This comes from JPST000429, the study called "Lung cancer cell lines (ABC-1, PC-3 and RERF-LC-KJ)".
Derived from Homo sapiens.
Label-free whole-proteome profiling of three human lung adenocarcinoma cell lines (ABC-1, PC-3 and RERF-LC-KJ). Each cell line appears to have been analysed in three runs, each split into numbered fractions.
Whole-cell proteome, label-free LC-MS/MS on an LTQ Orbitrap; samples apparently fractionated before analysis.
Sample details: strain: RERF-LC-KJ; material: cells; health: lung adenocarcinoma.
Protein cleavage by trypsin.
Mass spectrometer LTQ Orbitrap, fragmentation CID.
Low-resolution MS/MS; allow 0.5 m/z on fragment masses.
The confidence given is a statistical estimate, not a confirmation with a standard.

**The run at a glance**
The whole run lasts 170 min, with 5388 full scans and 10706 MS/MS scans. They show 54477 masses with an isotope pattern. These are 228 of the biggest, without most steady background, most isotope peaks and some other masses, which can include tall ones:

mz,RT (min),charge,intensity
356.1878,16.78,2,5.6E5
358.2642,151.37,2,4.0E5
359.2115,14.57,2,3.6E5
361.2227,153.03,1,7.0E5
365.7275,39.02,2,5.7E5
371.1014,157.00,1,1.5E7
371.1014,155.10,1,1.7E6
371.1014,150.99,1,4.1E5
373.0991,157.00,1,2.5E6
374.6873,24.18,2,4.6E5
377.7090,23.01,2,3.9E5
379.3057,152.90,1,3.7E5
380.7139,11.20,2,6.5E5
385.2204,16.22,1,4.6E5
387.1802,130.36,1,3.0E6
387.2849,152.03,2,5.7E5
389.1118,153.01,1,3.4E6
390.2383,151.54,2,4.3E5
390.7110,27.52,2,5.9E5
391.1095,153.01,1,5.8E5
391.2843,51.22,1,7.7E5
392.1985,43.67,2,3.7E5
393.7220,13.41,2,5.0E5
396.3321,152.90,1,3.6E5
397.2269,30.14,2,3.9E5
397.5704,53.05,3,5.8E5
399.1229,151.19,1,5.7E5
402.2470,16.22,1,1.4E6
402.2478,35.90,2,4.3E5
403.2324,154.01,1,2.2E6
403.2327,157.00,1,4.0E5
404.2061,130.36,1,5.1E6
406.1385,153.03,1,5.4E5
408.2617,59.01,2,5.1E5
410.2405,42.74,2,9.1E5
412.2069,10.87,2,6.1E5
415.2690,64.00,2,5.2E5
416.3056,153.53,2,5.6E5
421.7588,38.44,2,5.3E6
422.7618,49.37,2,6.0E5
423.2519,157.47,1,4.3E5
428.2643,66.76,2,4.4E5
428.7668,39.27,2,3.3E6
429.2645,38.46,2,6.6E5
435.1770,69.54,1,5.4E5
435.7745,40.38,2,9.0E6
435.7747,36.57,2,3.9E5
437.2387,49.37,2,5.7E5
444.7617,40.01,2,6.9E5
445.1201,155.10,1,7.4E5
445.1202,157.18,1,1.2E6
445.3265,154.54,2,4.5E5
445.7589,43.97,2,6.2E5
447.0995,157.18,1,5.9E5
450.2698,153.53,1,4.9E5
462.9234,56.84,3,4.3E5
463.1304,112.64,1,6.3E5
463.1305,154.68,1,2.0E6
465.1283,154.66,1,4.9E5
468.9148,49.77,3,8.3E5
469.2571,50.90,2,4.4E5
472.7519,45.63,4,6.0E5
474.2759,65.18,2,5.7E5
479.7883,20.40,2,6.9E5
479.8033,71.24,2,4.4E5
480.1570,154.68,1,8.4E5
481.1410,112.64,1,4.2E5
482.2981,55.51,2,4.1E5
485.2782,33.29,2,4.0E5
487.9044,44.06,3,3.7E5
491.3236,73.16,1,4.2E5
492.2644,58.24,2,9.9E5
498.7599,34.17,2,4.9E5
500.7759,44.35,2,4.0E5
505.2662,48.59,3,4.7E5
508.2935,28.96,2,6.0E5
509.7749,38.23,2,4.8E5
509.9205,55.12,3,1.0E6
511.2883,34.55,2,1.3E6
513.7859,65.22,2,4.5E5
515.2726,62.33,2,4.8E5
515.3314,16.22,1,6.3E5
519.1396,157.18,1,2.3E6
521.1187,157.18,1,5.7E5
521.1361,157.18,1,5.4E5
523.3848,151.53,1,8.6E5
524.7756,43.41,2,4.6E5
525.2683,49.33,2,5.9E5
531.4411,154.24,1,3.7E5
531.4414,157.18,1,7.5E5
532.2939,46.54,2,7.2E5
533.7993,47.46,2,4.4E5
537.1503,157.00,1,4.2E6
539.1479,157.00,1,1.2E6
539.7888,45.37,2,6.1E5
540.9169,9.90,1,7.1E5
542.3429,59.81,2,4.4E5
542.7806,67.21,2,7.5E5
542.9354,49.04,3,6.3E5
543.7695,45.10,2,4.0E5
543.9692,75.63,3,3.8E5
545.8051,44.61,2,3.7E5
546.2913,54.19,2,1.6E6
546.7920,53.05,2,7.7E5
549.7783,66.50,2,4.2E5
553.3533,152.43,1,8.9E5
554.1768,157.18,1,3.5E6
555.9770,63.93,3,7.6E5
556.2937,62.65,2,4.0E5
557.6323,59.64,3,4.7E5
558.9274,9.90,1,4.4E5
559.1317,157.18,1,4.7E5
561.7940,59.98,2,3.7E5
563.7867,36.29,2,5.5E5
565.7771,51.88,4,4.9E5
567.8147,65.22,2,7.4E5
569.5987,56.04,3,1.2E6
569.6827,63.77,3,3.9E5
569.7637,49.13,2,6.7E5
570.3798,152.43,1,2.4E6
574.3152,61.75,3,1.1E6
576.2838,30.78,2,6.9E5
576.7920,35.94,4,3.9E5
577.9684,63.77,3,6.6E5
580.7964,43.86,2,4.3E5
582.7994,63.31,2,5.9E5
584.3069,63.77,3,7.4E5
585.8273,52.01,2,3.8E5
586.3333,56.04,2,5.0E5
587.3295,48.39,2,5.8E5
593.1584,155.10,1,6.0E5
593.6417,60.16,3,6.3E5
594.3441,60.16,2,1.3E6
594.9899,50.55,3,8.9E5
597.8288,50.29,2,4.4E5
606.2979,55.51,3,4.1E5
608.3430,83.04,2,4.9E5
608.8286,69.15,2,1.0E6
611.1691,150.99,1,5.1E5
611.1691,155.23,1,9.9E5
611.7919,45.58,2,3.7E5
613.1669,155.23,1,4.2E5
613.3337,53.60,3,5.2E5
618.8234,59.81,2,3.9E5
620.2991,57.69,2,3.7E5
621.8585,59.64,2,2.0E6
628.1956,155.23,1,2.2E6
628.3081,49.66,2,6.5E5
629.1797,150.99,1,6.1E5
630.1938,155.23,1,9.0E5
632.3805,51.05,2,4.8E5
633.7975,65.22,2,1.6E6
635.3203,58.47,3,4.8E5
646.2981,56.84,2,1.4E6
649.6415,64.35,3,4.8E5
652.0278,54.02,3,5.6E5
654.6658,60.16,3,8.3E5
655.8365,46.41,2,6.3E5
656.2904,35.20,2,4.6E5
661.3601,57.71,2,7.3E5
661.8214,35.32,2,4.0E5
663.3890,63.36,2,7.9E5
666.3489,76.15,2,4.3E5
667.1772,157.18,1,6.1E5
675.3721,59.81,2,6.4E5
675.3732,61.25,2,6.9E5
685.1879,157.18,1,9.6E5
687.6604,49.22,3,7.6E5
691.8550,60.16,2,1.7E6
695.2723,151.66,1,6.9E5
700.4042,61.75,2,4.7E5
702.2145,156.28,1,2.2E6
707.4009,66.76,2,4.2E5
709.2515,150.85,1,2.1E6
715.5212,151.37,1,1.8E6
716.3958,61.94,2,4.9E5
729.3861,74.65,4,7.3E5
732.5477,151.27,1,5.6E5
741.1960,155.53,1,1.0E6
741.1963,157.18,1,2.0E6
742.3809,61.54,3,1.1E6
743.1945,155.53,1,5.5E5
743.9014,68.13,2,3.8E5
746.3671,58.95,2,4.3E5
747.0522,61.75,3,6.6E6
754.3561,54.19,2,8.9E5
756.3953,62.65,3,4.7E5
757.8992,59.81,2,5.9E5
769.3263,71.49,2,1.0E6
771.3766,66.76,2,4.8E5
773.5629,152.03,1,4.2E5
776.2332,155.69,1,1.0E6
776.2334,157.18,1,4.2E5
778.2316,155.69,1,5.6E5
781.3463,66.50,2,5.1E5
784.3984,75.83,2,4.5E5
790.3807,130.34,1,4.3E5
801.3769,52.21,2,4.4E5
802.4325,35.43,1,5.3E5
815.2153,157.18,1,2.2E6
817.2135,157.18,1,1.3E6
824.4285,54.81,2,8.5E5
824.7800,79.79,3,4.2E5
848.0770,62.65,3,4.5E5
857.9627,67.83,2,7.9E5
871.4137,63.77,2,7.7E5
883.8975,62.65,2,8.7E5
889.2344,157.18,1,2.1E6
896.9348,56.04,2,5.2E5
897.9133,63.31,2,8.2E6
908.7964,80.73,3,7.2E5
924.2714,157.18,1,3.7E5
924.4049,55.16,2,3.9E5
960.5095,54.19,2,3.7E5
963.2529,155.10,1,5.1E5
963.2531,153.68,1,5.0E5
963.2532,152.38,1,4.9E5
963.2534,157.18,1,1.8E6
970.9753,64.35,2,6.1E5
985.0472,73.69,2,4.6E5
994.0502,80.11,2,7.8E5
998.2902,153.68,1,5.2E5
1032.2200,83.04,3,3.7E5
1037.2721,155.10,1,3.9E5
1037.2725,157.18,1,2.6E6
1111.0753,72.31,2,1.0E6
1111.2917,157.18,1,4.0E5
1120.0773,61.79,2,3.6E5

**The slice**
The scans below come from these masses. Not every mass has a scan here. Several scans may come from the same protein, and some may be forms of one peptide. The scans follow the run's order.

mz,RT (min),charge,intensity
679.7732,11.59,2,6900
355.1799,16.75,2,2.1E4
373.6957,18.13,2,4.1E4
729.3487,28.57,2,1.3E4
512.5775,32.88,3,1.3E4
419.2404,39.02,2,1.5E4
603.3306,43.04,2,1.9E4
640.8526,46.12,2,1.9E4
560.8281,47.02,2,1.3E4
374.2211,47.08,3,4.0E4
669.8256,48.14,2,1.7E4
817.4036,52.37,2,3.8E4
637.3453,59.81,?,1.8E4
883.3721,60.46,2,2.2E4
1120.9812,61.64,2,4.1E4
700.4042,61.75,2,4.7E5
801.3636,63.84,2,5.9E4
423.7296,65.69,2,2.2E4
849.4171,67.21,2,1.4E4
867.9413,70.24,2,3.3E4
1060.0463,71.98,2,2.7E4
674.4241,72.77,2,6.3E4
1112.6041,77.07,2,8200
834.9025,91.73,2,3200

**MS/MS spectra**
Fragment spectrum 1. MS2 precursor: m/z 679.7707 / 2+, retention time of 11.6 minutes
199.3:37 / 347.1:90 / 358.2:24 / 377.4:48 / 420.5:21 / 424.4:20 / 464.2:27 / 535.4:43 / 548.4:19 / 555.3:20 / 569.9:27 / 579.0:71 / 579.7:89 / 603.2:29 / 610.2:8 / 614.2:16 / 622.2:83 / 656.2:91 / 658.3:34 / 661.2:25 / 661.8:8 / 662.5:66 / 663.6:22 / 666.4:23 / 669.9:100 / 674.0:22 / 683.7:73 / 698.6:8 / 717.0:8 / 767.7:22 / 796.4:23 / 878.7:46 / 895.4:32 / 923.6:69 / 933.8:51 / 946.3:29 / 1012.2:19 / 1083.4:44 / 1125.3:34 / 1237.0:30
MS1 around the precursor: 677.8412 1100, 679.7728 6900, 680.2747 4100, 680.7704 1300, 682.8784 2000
Fragment ions: y3 +TEK = 377.4 | y6 +SDS = 666.4 | y7 +T = 767.7 | y8 +Q = 895.4 | y9²⁺ +C[+71.0371] = 535.4 | y11²⁺ +SS = 622.2 | b10 = 1083.4 | y10-H2O²⁺ = 569.9 | b4 or y4 = 464.2 | y10²⁺ or y5 = 579.0
Leading candidate: DSSC[+71.0371]QTSDSTEK
Match confidence: fairly confident, 90%
Competing matches: none

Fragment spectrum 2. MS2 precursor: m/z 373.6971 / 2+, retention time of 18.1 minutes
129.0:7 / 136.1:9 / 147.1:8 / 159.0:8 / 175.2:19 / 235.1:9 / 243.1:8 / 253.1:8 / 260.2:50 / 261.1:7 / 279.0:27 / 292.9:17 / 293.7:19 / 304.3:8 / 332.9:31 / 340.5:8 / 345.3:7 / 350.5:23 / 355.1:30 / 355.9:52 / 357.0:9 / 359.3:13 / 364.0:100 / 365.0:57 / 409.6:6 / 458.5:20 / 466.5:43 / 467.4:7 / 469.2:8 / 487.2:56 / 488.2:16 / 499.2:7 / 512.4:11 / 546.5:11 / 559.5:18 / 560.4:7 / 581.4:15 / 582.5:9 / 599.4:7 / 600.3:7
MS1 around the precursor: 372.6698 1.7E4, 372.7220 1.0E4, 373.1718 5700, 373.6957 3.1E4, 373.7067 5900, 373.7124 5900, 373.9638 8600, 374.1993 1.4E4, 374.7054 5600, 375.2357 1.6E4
Fragment ions: y1 +K = 147.1 | y2 +L = 260.2 | b5 = 487.2 | y1-H2O = 129.0 | b5-H2O = 469.2 | b5 13C = 488.2
Leading candidate: EGGWGLK
Match confidence: fairly confident, 90%
Competing matches: none

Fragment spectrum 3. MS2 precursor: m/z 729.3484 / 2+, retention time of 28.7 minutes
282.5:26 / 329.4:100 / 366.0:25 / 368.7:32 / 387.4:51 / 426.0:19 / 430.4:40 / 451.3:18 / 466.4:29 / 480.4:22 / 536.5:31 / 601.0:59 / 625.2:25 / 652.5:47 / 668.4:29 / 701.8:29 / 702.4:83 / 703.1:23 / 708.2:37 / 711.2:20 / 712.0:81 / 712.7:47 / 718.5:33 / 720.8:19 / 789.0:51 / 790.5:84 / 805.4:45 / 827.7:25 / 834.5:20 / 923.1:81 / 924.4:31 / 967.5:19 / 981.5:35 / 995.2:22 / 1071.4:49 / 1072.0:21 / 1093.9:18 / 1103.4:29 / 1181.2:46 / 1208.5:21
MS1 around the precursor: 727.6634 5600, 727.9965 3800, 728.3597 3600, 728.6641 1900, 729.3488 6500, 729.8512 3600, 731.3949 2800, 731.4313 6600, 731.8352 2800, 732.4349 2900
Fragment ions: y3 +PGR = 329.4 | y4 +T = 430.4 | y8 = 790.5 | y11 +PLA = 1071.4 | y11²⁺ = 536.5 | b3 +EEQ = 387.4 | b6 +PLA = 668.4 | b4-H2O = 466.4 | b12-H2O = 1208.5
Leading candidate: EEQPLASDASTPGR
Match confidence: fairly confident, 90%
Competing matches: none

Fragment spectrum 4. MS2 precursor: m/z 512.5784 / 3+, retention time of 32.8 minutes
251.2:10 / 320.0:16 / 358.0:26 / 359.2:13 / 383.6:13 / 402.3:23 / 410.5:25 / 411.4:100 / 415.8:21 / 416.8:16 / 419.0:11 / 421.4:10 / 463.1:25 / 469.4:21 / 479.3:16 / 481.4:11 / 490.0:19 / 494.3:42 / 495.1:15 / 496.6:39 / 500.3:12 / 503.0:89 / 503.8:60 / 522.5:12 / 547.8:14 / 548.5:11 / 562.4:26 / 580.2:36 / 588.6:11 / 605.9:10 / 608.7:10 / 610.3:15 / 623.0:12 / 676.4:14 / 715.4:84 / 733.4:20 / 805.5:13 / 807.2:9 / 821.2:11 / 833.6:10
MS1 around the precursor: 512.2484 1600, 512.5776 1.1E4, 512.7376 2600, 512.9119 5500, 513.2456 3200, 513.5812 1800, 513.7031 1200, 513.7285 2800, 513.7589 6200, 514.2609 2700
Fragment ions: none
Leading candidate: no peptide assigned

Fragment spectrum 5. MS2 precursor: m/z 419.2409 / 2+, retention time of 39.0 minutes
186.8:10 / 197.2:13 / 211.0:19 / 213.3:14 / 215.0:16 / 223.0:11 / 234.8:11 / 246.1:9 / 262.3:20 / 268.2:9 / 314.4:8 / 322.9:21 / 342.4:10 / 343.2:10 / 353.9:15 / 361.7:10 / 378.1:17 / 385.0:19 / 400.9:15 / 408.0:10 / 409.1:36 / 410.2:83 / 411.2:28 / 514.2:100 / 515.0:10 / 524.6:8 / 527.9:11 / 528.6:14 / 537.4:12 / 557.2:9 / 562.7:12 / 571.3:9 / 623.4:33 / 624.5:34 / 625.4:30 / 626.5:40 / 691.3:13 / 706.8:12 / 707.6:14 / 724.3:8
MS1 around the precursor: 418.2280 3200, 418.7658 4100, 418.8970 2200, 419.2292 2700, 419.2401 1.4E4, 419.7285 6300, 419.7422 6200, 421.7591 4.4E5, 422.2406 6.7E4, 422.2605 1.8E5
Fragment ions: y2 +VK = 246.1 | y5 +VYD = 623.4 | y6 +T = 724.3 | b2 +LT = 215.0 | b3 +V = 314.4 | b6 +YDV = 691.3 | y3-H2O = 343.2 | b2-H2O = 197.2 | parent-H2O²⁺ = 410.2
Leading candidate: LTVYDVK
Match confidence: fairly confident, 85%
Competing matches: LTTEFVK, doubtful, 10%
More than one sequence is compatible with the scan.

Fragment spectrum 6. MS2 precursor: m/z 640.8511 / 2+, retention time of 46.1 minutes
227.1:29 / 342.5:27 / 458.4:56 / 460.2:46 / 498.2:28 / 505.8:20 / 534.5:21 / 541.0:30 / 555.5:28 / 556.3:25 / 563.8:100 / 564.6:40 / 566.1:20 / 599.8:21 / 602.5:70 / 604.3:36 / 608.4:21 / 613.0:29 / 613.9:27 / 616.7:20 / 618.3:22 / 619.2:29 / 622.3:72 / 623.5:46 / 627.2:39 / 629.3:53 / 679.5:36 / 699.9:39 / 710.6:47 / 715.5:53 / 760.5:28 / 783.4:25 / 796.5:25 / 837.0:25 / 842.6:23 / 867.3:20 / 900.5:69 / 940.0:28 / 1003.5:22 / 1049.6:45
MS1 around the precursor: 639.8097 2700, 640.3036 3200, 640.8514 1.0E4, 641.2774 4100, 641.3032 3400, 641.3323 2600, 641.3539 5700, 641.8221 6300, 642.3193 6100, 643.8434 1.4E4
Fragment ions: y4 = 460.2 | y6 +AA = 602.5 | y7 +L = 715.5 | y9 +GQ = 900.5 | y11²⁺ +PE = 563.8 | b6 = 566.1 | b7 +L = 679.5
Leading candidate: PGPEGQLAATALR
Match confidence: leaning, 75%
Competing matches: none

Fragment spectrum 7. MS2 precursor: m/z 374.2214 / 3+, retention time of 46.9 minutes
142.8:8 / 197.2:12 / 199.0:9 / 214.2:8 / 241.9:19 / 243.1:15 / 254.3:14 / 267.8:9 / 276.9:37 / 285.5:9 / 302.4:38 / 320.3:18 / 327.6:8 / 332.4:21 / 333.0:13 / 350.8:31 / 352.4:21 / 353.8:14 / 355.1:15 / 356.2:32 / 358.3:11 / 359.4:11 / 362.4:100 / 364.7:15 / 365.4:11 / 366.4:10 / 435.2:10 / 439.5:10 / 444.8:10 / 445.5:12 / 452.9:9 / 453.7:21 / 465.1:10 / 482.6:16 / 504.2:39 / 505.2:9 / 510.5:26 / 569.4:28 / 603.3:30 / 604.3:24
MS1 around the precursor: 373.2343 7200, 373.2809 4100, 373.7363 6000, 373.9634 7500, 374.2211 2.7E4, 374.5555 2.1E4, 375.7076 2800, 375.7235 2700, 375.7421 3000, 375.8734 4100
Fragment ions: y4 = 482.6 | y5 +S = 569.4 | y5²⁺ = 285.5 | y9²⁺ = 510.5 | b3 +TIH = 352.4 | b5²⁺ +LS = 276.9 | b2-H2O = 197.2
Leading candidate: TIHLSSIRPP
Match confidence: fairly confident, 95%
Competing matches: none

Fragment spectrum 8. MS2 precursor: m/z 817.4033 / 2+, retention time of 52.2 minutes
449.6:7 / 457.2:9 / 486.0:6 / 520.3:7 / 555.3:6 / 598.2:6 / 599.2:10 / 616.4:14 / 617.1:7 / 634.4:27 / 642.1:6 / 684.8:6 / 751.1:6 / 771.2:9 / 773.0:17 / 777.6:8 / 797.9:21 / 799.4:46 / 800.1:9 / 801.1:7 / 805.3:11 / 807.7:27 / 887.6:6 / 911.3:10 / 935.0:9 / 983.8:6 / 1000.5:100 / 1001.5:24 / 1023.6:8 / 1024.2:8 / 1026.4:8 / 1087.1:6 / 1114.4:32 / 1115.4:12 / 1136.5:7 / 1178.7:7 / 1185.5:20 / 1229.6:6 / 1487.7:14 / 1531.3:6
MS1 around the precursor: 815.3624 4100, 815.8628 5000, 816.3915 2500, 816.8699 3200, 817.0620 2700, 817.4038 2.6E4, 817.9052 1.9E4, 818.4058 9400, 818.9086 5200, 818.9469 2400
Fragment ions: y3 +YFK = 457.2 | y5 +GQ = 642.1 | y9 = 1000.5 | y10 +N = 1114.4 | y11 +A = 1185.5 | b5 = 520.3 | b6 +N = 634.4 | b14 = 1487.7 | y7-NH3 = 799.4 | b6-H2O = 616.4 | b9-H2O = 887.6 | y9 13C = 1001.5 | y10 13C = 1115.4
Leading candidate: ISTFANPSSSGQYFK
Match confidence: fairly confident, 90%
Competing matches: none

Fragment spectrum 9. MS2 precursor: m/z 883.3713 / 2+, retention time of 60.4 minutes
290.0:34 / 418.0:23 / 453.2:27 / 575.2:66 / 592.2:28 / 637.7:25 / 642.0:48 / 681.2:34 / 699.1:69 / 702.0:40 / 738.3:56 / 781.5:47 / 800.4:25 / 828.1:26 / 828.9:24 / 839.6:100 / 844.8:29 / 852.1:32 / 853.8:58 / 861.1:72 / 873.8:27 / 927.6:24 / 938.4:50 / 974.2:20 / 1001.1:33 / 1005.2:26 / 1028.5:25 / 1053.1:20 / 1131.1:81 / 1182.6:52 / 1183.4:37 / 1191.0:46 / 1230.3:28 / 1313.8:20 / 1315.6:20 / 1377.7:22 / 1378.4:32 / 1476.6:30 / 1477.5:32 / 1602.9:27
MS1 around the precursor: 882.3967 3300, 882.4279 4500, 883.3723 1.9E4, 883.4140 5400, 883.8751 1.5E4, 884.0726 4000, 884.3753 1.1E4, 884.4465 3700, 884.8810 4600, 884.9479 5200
Fragment ions: y5 = 575.2 | y6 +Y = 738.3 | y7 +T = 839.6 | y8 +V = 938.4 | y10 +DE = 1182.6 | y10²⁺ = 592.2 | y11 +M = 1313.8 | y12 +Y = 1476.6 | b2 +C[+71.0371]D = 290.0 | b3 +Y = 453.2 | b5 +MD = 699.1 | b6 +E = 828.1 | b8 +VT = 1028.5 | b11 +YGE = 1377.7 | b5-H2O = 681.2 | b10-H2O = 1230.3 | a6 = 800.4 | y10 13C = 1183.4 | y12 13C = 1477.5
Leading candidate: C[+71.0371]DYMDEVTYGELEK
Match confidence: fairly confident, 90%
Competing matches: none

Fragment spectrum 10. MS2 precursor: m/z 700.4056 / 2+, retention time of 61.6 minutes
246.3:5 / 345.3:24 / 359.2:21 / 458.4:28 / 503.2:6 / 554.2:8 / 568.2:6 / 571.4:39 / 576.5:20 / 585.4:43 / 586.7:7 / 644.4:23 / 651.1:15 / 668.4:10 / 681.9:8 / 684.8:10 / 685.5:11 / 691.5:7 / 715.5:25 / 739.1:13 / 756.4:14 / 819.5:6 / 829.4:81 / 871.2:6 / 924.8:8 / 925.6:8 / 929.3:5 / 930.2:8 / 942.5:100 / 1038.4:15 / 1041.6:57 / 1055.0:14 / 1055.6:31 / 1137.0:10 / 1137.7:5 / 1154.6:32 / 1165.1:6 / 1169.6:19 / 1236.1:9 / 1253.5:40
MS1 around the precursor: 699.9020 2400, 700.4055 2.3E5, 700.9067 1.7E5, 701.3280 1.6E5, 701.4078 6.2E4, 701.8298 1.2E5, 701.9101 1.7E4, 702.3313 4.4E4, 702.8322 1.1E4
Fragment ions: y2 +VK = 246.3 | y3 +V = 345.3 | y6 +DAI = 644.4 | y7 +A = 715.5 | y8 +N = 829.4 | y10 +VL = 1041.6 | y11 +Q = 1169.6 | y11²⁺ = 585.4 | y12²⁺ +M = 651.1 | b3 +VMQ = 359.2 | b5 +VL = 571.4 | b6 +N = 685.5 | b7 +A = 756.4 | b10 +DAI = 1055.6 | b11 +V = 1154.6 | b12 +V = 1253.5 | y11-H2O²⁺ = 576.5 | b5-NH3 = 554.2 | b6-NH3 = 668.4 | b10-NH3 = 1038.4 | y4 or b4 = 458.4 | y9 or b9 = 942.5 | parent-H2O²⁺ = 691.5
Leading candidate: VMQVLNADAIVVK
Match confidence: confident, 99%
Competing matches: none

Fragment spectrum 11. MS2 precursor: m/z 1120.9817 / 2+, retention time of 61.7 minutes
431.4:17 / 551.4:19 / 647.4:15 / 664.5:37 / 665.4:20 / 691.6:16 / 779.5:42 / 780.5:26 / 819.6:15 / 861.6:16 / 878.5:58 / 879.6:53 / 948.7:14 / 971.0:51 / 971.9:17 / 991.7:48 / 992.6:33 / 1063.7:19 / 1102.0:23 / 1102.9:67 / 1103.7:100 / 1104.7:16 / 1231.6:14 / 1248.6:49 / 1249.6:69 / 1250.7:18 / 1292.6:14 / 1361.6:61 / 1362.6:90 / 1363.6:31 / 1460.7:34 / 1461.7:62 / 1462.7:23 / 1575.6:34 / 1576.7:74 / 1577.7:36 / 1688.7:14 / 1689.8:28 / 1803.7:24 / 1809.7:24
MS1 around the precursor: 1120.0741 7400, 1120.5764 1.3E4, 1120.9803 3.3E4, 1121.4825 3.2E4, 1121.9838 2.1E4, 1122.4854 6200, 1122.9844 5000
Fragment ions: y6 = 664.5 | y7 +D = 779.5 | y13 = 1461.7 | y14 +D = 1576.7 | y15 +I = 1689.8 | b5-H2O = 647.4 | y7 13C = 780.5
Leading candidate: ETFC[+71.0371]IDDLPDLEDDDETGK
Match confidence: fairly confident, 90%
Competing matches: none

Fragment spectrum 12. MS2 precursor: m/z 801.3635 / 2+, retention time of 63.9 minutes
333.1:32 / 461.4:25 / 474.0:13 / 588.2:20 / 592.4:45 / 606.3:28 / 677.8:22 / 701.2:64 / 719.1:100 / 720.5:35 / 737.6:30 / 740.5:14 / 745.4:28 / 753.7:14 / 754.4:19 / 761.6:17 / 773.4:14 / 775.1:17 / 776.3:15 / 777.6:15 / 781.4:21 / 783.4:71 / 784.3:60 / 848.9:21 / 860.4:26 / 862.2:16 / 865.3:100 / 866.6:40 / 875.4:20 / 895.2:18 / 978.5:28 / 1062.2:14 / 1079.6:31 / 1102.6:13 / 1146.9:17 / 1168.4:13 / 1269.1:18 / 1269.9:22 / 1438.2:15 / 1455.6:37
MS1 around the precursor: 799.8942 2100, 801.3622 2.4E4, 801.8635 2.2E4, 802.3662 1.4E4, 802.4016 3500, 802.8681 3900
Fragment ions: y2 +WK = 333.1 | y3 +Q = 461.4 | y4 +M = 592.4 | y7 +ASD = 865.3 | y8 +L = 978.5 | y9 +T = 1079.6 | b8 = 895.2 | b12 = 1455.6 | b5-H2O = 606.3
Leading candidate: ETYETLASDMQWK
Match confidence: confident, 99%
Competing matches: none

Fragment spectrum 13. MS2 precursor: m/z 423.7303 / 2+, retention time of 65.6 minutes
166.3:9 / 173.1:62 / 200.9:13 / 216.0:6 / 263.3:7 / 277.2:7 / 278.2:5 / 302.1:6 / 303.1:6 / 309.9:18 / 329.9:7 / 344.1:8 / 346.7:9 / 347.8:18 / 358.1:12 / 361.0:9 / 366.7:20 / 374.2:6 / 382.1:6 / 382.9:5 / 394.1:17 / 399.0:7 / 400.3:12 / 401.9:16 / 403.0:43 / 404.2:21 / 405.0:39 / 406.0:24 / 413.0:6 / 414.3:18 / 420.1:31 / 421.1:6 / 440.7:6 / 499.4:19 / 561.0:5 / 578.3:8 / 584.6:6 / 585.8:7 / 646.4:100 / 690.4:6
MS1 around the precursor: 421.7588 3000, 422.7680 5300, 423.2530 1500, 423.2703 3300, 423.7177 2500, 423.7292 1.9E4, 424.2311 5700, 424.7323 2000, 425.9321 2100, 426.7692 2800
Fragment ions: y1 +F = 166.3 | y2 +P = 263.3 | y3 +H = 400.3 | y4 +V = 499.4 | y5 +F = 646.4 | b5 = 584.6 | a2 = 173.1
Leading candidate: SLFVHPF
Match confidence: confident, 98%
Competing matches: none

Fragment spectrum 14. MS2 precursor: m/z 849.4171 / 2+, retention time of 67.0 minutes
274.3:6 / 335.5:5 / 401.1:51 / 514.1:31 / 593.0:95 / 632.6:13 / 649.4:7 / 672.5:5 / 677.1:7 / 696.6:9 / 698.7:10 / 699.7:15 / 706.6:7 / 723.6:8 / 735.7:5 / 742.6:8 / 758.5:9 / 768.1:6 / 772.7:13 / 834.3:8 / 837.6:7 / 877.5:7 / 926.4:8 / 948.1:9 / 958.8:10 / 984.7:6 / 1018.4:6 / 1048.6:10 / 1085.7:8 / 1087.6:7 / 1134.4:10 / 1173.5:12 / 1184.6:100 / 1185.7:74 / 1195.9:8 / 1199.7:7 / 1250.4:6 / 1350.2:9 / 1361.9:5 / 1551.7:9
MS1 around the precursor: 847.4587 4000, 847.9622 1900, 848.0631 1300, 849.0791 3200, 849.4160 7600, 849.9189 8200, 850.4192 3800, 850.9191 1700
Fragment ions: y7 = 877.5 | y9 +PI = 1087.6 | y10 +P = 1184.6 | y10²⁺ = 593.0 | y11²⁺ +I = 649.4 | y12²⁺ +V = 698.7 | b3 +DWV = 401.1 | b4 +I = 514.1 | b13 = 1551.7 | a2 = 274.3 | y10 13C = 1185.7
Leading candidate: DWVIPPISC[+71.0371]PENEK
Match confidence: fairly confident, 90%
Competing matches: none

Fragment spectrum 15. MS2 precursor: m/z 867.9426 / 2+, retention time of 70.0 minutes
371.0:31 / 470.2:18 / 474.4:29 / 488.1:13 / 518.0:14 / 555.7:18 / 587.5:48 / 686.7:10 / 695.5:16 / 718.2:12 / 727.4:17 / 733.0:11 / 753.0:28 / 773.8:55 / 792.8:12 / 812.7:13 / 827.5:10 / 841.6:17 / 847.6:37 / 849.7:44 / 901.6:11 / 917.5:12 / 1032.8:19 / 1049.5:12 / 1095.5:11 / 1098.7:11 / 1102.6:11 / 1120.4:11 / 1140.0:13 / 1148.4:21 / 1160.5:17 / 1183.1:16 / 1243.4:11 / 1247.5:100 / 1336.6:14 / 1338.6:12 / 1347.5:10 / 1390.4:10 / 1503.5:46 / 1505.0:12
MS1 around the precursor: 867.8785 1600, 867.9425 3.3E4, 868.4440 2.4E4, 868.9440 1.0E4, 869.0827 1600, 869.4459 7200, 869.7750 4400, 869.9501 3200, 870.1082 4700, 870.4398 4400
Fragment ions: y4 = 474.4 | y5 +I = 587.5 | y8 +QSV = 901.6 | y9 +M = 1032.8 | y10 +Q = 1160.5 | y11 +S = 1247.5 | y14 +SAV = 1505.0 | y14²⁺ = 753.0 | b5 = 488.1 | b10 = 1049.5 | b11 +V = 1148.4 | b14 +IEL = 1503.5 | b4-H2O = 371.0 | b5-H2O = 470.2
Leading candidate: TESAVSQMQSVIELGR
Match confidence: confident, 99%
Competing matches: none

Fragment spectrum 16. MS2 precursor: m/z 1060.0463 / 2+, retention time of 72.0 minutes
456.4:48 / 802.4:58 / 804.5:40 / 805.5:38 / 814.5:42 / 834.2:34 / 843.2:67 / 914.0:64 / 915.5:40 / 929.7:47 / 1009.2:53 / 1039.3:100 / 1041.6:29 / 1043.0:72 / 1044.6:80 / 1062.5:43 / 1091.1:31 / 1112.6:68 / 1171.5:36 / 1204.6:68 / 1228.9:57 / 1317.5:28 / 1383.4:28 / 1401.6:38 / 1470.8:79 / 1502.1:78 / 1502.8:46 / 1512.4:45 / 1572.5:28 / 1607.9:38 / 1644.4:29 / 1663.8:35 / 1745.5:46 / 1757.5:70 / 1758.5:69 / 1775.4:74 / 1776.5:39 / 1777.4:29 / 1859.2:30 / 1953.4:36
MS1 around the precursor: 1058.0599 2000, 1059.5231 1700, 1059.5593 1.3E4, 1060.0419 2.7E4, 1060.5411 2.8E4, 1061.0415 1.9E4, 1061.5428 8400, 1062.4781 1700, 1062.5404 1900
Fragment ions: none
Leading candidate: no reliable match

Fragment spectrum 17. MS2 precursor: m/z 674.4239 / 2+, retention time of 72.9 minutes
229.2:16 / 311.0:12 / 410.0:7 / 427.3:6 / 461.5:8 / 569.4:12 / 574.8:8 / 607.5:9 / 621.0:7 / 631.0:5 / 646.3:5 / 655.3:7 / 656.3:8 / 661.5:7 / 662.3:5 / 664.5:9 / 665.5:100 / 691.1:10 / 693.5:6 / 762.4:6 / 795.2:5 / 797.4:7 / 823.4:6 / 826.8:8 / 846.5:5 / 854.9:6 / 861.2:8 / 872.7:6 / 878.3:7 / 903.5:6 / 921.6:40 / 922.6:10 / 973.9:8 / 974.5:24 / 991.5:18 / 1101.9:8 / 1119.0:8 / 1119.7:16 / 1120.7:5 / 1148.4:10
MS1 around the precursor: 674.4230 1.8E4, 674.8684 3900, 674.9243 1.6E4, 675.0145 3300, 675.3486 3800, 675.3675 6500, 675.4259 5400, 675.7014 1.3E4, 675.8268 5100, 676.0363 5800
Fragment ions: y2 +PL = 229.2 | y5 +VIK = 569.4 | y9 = 921.6 | y9²⁺ = 461.5 | y11²⁺ +QV = 574.8 | b4 = 427.3 | b9 = 878.3 | b10 +I = 991.5 | b11 +K = 1119.7 | y7-H2O = 693.5 | b3-NH3 = 311.0 | b8-NH3 = 762.4 | b10-NH3 = 974.5 | b11-H2O = 1101.9 | parent-H2O²⁺ = 665.5 | y9 13C = 922.6 | b11 13C = 1120.7
Leading candidate: QAQVPLAAVIKPL
Match confidence: confident, 99%
Competing matches: none

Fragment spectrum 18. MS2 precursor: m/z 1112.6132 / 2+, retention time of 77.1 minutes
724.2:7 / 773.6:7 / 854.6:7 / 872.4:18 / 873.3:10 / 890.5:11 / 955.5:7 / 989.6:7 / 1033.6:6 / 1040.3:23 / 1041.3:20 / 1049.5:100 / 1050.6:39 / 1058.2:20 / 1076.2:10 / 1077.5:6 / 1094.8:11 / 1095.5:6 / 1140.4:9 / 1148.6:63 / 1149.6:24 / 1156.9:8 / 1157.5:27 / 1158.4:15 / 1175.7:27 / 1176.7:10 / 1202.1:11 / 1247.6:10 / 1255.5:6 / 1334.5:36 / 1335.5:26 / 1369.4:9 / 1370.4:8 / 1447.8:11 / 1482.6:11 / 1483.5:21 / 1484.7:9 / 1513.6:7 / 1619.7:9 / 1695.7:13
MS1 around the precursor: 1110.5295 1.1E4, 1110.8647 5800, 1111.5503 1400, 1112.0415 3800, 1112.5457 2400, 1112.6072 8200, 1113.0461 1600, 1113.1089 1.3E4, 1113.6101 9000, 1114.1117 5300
Fragment ions: y10 = 1049.5 | y11 +V = 1148.6 | y12 +V = 1247.6 | y13 +S = 1334.5 | y14 +L = 1447.8 | b8 = 890.5 | b11 +SVV = 1175.7 | b8-H2O = 872.4 | b11-H2O = 1157.5 | b12-NH3 = 1255.5 | b8-H2O 13C = 873.3 | y10 13C = 1050.6 | y11 13C = 1149.6 | b11-H2O 13C = 1158.4 | b11 13C = 1176.7 | y13 13C = 1335.5
Leading candidate: QYVDVATLSVVPQLTGGSVYK
Match confidence: fairly confident, 90%
Competing matches: none

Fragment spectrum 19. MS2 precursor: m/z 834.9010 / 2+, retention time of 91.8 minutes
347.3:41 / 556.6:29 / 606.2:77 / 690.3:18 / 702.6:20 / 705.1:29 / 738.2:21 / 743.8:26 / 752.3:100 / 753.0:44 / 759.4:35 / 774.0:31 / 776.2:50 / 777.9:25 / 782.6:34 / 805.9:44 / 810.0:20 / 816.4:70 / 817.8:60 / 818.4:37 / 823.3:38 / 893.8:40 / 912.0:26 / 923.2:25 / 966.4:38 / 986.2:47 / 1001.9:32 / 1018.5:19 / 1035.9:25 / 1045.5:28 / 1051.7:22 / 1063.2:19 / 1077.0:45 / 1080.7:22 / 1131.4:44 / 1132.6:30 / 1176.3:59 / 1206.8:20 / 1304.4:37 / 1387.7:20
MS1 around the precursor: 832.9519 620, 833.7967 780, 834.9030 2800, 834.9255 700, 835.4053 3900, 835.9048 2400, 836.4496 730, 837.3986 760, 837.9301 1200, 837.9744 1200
Fragment ions: y5 = 606.2 | y6 +V = 705.1 | y7 +A = 776.2 | y10 +PEE = 1131.4 | b9 = 1063.2 | b10 +L = 1176.3 | b11 +Q = 1304.4 | b9-H2O = 1045.5 | y10 13C = 1132.6
Leading candidate: EFNFPEEAVLQQAF
Match confidence: leaning, 75%
Competing matches: none

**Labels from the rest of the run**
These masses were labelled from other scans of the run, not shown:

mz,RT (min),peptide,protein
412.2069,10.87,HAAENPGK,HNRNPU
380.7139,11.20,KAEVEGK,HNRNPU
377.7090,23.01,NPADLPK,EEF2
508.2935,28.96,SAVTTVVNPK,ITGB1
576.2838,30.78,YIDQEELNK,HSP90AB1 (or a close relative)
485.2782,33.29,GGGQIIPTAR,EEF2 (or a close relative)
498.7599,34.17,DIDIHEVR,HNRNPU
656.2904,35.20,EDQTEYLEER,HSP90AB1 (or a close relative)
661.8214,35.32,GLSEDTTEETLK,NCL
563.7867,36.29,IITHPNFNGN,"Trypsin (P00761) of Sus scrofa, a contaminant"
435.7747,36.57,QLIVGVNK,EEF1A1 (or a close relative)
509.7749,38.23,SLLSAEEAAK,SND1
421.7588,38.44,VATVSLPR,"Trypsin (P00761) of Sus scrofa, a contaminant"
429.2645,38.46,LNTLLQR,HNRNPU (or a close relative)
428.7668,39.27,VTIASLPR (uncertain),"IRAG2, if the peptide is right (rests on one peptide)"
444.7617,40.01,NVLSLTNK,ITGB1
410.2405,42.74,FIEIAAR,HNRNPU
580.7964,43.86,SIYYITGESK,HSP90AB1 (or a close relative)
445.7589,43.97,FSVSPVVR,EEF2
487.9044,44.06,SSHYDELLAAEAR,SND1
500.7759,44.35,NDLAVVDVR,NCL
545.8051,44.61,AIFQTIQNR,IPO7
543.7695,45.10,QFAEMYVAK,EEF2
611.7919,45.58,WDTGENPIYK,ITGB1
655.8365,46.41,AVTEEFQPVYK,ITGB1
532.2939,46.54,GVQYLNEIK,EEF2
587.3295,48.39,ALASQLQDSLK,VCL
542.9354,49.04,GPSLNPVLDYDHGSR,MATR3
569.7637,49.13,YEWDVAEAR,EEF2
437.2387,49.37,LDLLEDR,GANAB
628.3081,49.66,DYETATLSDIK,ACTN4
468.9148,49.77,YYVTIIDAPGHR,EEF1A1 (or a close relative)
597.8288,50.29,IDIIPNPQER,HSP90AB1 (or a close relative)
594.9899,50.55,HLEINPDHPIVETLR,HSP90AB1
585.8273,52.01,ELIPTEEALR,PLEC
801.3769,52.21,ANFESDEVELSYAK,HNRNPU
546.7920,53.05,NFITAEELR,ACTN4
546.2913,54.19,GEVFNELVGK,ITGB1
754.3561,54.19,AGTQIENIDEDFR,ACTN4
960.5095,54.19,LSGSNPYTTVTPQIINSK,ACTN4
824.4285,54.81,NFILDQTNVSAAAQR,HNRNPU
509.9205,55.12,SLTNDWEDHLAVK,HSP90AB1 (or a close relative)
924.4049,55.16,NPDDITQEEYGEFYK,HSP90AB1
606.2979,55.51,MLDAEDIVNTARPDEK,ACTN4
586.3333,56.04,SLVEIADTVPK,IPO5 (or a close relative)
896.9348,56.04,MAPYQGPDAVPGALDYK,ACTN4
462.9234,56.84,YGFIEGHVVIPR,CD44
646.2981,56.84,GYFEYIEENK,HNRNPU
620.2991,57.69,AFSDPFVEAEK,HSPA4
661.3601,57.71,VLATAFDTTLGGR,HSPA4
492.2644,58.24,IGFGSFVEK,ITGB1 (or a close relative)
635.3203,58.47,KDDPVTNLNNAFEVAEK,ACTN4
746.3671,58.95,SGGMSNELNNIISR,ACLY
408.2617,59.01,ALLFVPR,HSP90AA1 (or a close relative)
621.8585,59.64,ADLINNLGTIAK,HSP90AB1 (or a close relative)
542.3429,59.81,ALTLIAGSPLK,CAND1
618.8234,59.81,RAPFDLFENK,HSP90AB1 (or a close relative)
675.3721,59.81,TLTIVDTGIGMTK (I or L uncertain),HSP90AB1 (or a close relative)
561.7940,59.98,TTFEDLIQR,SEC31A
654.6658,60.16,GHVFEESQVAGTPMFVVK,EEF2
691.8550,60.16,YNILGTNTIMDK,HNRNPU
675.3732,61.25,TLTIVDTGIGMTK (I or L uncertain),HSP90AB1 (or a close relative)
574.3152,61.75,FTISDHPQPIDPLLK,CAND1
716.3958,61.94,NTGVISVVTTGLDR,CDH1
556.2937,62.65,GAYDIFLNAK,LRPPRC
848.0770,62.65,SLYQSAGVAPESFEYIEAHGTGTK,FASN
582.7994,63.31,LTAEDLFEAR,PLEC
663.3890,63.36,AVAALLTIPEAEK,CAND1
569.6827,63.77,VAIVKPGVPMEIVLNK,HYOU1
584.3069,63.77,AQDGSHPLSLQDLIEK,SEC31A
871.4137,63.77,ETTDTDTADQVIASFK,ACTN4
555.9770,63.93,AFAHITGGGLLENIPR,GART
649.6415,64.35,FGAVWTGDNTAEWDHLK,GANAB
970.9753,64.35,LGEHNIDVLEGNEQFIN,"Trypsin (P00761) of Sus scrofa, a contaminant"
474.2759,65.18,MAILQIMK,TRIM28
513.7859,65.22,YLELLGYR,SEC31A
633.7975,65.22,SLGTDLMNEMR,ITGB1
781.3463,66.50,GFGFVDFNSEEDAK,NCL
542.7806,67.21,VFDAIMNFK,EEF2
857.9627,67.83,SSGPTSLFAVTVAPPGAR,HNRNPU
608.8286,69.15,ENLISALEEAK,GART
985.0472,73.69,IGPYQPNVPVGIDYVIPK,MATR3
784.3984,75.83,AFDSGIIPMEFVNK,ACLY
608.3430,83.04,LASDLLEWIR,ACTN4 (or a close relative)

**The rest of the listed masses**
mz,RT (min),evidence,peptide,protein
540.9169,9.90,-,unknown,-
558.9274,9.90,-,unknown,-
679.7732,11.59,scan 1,DSSC[+71.0371]QTSDSTEK,BCAS1
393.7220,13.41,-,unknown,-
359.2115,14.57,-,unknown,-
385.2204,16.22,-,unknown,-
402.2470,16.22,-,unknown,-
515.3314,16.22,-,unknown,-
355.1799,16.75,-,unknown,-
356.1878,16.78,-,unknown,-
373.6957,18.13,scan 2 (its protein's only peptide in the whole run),EGGWGLK,GREP1 (rests on one peptide)
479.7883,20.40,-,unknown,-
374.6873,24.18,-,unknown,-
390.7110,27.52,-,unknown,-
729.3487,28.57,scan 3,EEQPLASDASTPGR,TBC1D2
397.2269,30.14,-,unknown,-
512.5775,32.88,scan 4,unknown,-
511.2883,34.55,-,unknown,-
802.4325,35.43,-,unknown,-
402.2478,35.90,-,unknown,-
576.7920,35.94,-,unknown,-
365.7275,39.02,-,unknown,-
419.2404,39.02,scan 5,LTVYDVK,INPP4B
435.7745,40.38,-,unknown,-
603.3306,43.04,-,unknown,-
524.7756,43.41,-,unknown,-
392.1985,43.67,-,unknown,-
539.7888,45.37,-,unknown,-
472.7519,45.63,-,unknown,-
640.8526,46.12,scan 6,PGPEGQLAATALR (uncertain),"ARHGEF1, if the peptide is right"
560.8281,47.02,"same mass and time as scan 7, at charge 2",TIHLSSIRPP,SND1
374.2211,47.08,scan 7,TIHLSSIRPP,SND1
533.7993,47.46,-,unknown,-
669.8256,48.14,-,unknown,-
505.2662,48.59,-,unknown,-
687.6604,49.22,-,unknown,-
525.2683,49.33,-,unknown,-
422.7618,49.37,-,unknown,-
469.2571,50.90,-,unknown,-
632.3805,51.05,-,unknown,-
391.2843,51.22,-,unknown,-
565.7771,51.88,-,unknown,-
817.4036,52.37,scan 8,ISTFANPSSSGQYFK,PPP4R1
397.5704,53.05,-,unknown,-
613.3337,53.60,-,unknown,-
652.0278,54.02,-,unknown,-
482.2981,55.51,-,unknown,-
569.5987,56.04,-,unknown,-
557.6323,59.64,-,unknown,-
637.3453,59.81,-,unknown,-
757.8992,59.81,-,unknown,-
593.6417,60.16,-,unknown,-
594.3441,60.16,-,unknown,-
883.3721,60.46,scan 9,C[+71.0371]DYMDEVTYGELEK,HNRNPUL2
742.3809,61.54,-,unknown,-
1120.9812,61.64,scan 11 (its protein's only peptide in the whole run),ETFC[+71.0371]IDDLPDLEDDDETGK,DNAAF1 (rests on one peptide)
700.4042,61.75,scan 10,VMQVLNADAIVVK,SND1
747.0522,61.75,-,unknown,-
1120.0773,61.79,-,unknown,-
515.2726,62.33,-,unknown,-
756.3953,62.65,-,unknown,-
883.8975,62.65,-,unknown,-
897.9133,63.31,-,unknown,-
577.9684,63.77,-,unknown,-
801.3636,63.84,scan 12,ETYETLASDMQWK,PPP4R1
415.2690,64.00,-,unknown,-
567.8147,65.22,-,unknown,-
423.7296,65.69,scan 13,SLFVHPF,UBE4A
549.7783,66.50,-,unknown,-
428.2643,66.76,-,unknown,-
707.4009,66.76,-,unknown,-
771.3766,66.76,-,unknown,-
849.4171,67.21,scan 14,DWVIPPISC[+71.0371]PENEK,CDH1
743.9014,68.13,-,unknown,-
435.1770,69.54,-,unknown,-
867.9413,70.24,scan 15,TESAVSQMQSVIELGR,IARS1
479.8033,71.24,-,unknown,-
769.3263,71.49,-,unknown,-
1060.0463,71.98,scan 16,unknown,-
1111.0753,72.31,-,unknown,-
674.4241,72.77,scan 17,QAQVPLAAVIKPL,SEC24C
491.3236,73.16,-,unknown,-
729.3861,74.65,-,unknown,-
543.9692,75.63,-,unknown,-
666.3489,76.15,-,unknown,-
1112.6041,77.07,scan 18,QYVDVATLSVVPQLTGGSVYK,SEC24C
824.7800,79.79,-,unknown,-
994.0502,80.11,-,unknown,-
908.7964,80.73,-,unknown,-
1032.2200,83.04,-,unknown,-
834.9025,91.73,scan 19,EFNFPEEAVLQQAF (uncertain),"PPP6R1, if the peptide is right"
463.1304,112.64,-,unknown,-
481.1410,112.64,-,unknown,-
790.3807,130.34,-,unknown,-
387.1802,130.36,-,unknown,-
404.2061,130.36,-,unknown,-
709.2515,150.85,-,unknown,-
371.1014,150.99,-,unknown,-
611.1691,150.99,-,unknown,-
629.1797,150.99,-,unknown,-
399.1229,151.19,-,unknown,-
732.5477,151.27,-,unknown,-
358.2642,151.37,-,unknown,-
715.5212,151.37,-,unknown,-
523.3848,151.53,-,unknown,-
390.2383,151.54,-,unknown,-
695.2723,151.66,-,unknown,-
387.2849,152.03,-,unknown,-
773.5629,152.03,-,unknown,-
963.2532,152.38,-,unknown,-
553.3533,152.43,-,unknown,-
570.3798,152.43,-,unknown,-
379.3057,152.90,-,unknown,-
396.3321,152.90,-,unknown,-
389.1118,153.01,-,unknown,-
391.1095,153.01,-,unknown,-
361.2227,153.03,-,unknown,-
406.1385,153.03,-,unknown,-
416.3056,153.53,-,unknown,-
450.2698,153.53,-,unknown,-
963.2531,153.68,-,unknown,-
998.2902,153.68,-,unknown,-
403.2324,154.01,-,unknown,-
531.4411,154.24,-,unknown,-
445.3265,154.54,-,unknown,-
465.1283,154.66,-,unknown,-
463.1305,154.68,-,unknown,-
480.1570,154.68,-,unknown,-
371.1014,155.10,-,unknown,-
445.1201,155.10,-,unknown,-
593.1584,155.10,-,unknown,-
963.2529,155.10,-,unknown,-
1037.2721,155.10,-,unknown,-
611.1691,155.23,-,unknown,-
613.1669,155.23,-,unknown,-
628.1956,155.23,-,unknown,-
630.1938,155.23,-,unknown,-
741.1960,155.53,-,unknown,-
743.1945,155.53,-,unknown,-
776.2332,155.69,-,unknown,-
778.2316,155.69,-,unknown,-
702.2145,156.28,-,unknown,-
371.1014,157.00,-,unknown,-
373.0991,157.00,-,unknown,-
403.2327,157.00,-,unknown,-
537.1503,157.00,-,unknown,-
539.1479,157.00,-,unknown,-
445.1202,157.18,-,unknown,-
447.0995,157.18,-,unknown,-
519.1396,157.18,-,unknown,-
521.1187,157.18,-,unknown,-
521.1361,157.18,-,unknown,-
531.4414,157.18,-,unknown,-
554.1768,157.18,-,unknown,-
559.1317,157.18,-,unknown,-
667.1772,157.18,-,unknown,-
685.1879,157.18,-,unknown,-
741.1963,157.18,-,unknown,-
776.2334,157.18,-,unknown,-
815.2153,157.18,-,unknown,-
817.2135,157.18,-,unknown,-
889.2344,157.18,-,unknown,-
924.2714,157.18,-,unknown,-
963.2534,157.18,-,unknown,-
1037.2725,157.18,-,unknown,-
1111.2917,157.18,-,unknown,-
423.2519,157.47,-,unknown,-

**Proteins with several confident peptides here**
- Scans 7 and 10: 2 peptides of Staphylococcal nuclease domain-containing protein 1 (SND1, Q7KZF4). These scans cover residues 347-359 and 367-376 of its 910 residues.
- Scans 8 and 12: 2 peptides of Serine/threonine-protein phosphatase 4 regulatory subunit 1 (PPP4R1, Q8TF05). These scans cover residues 319-333 and 666-678 of its 950 residues.
- Scans 17 and 18: 2 peptides of Protein transport protein Sec24C (SEC24C, P53992). These scans cover residues 390-402 and 702-722 of its 1094 residues.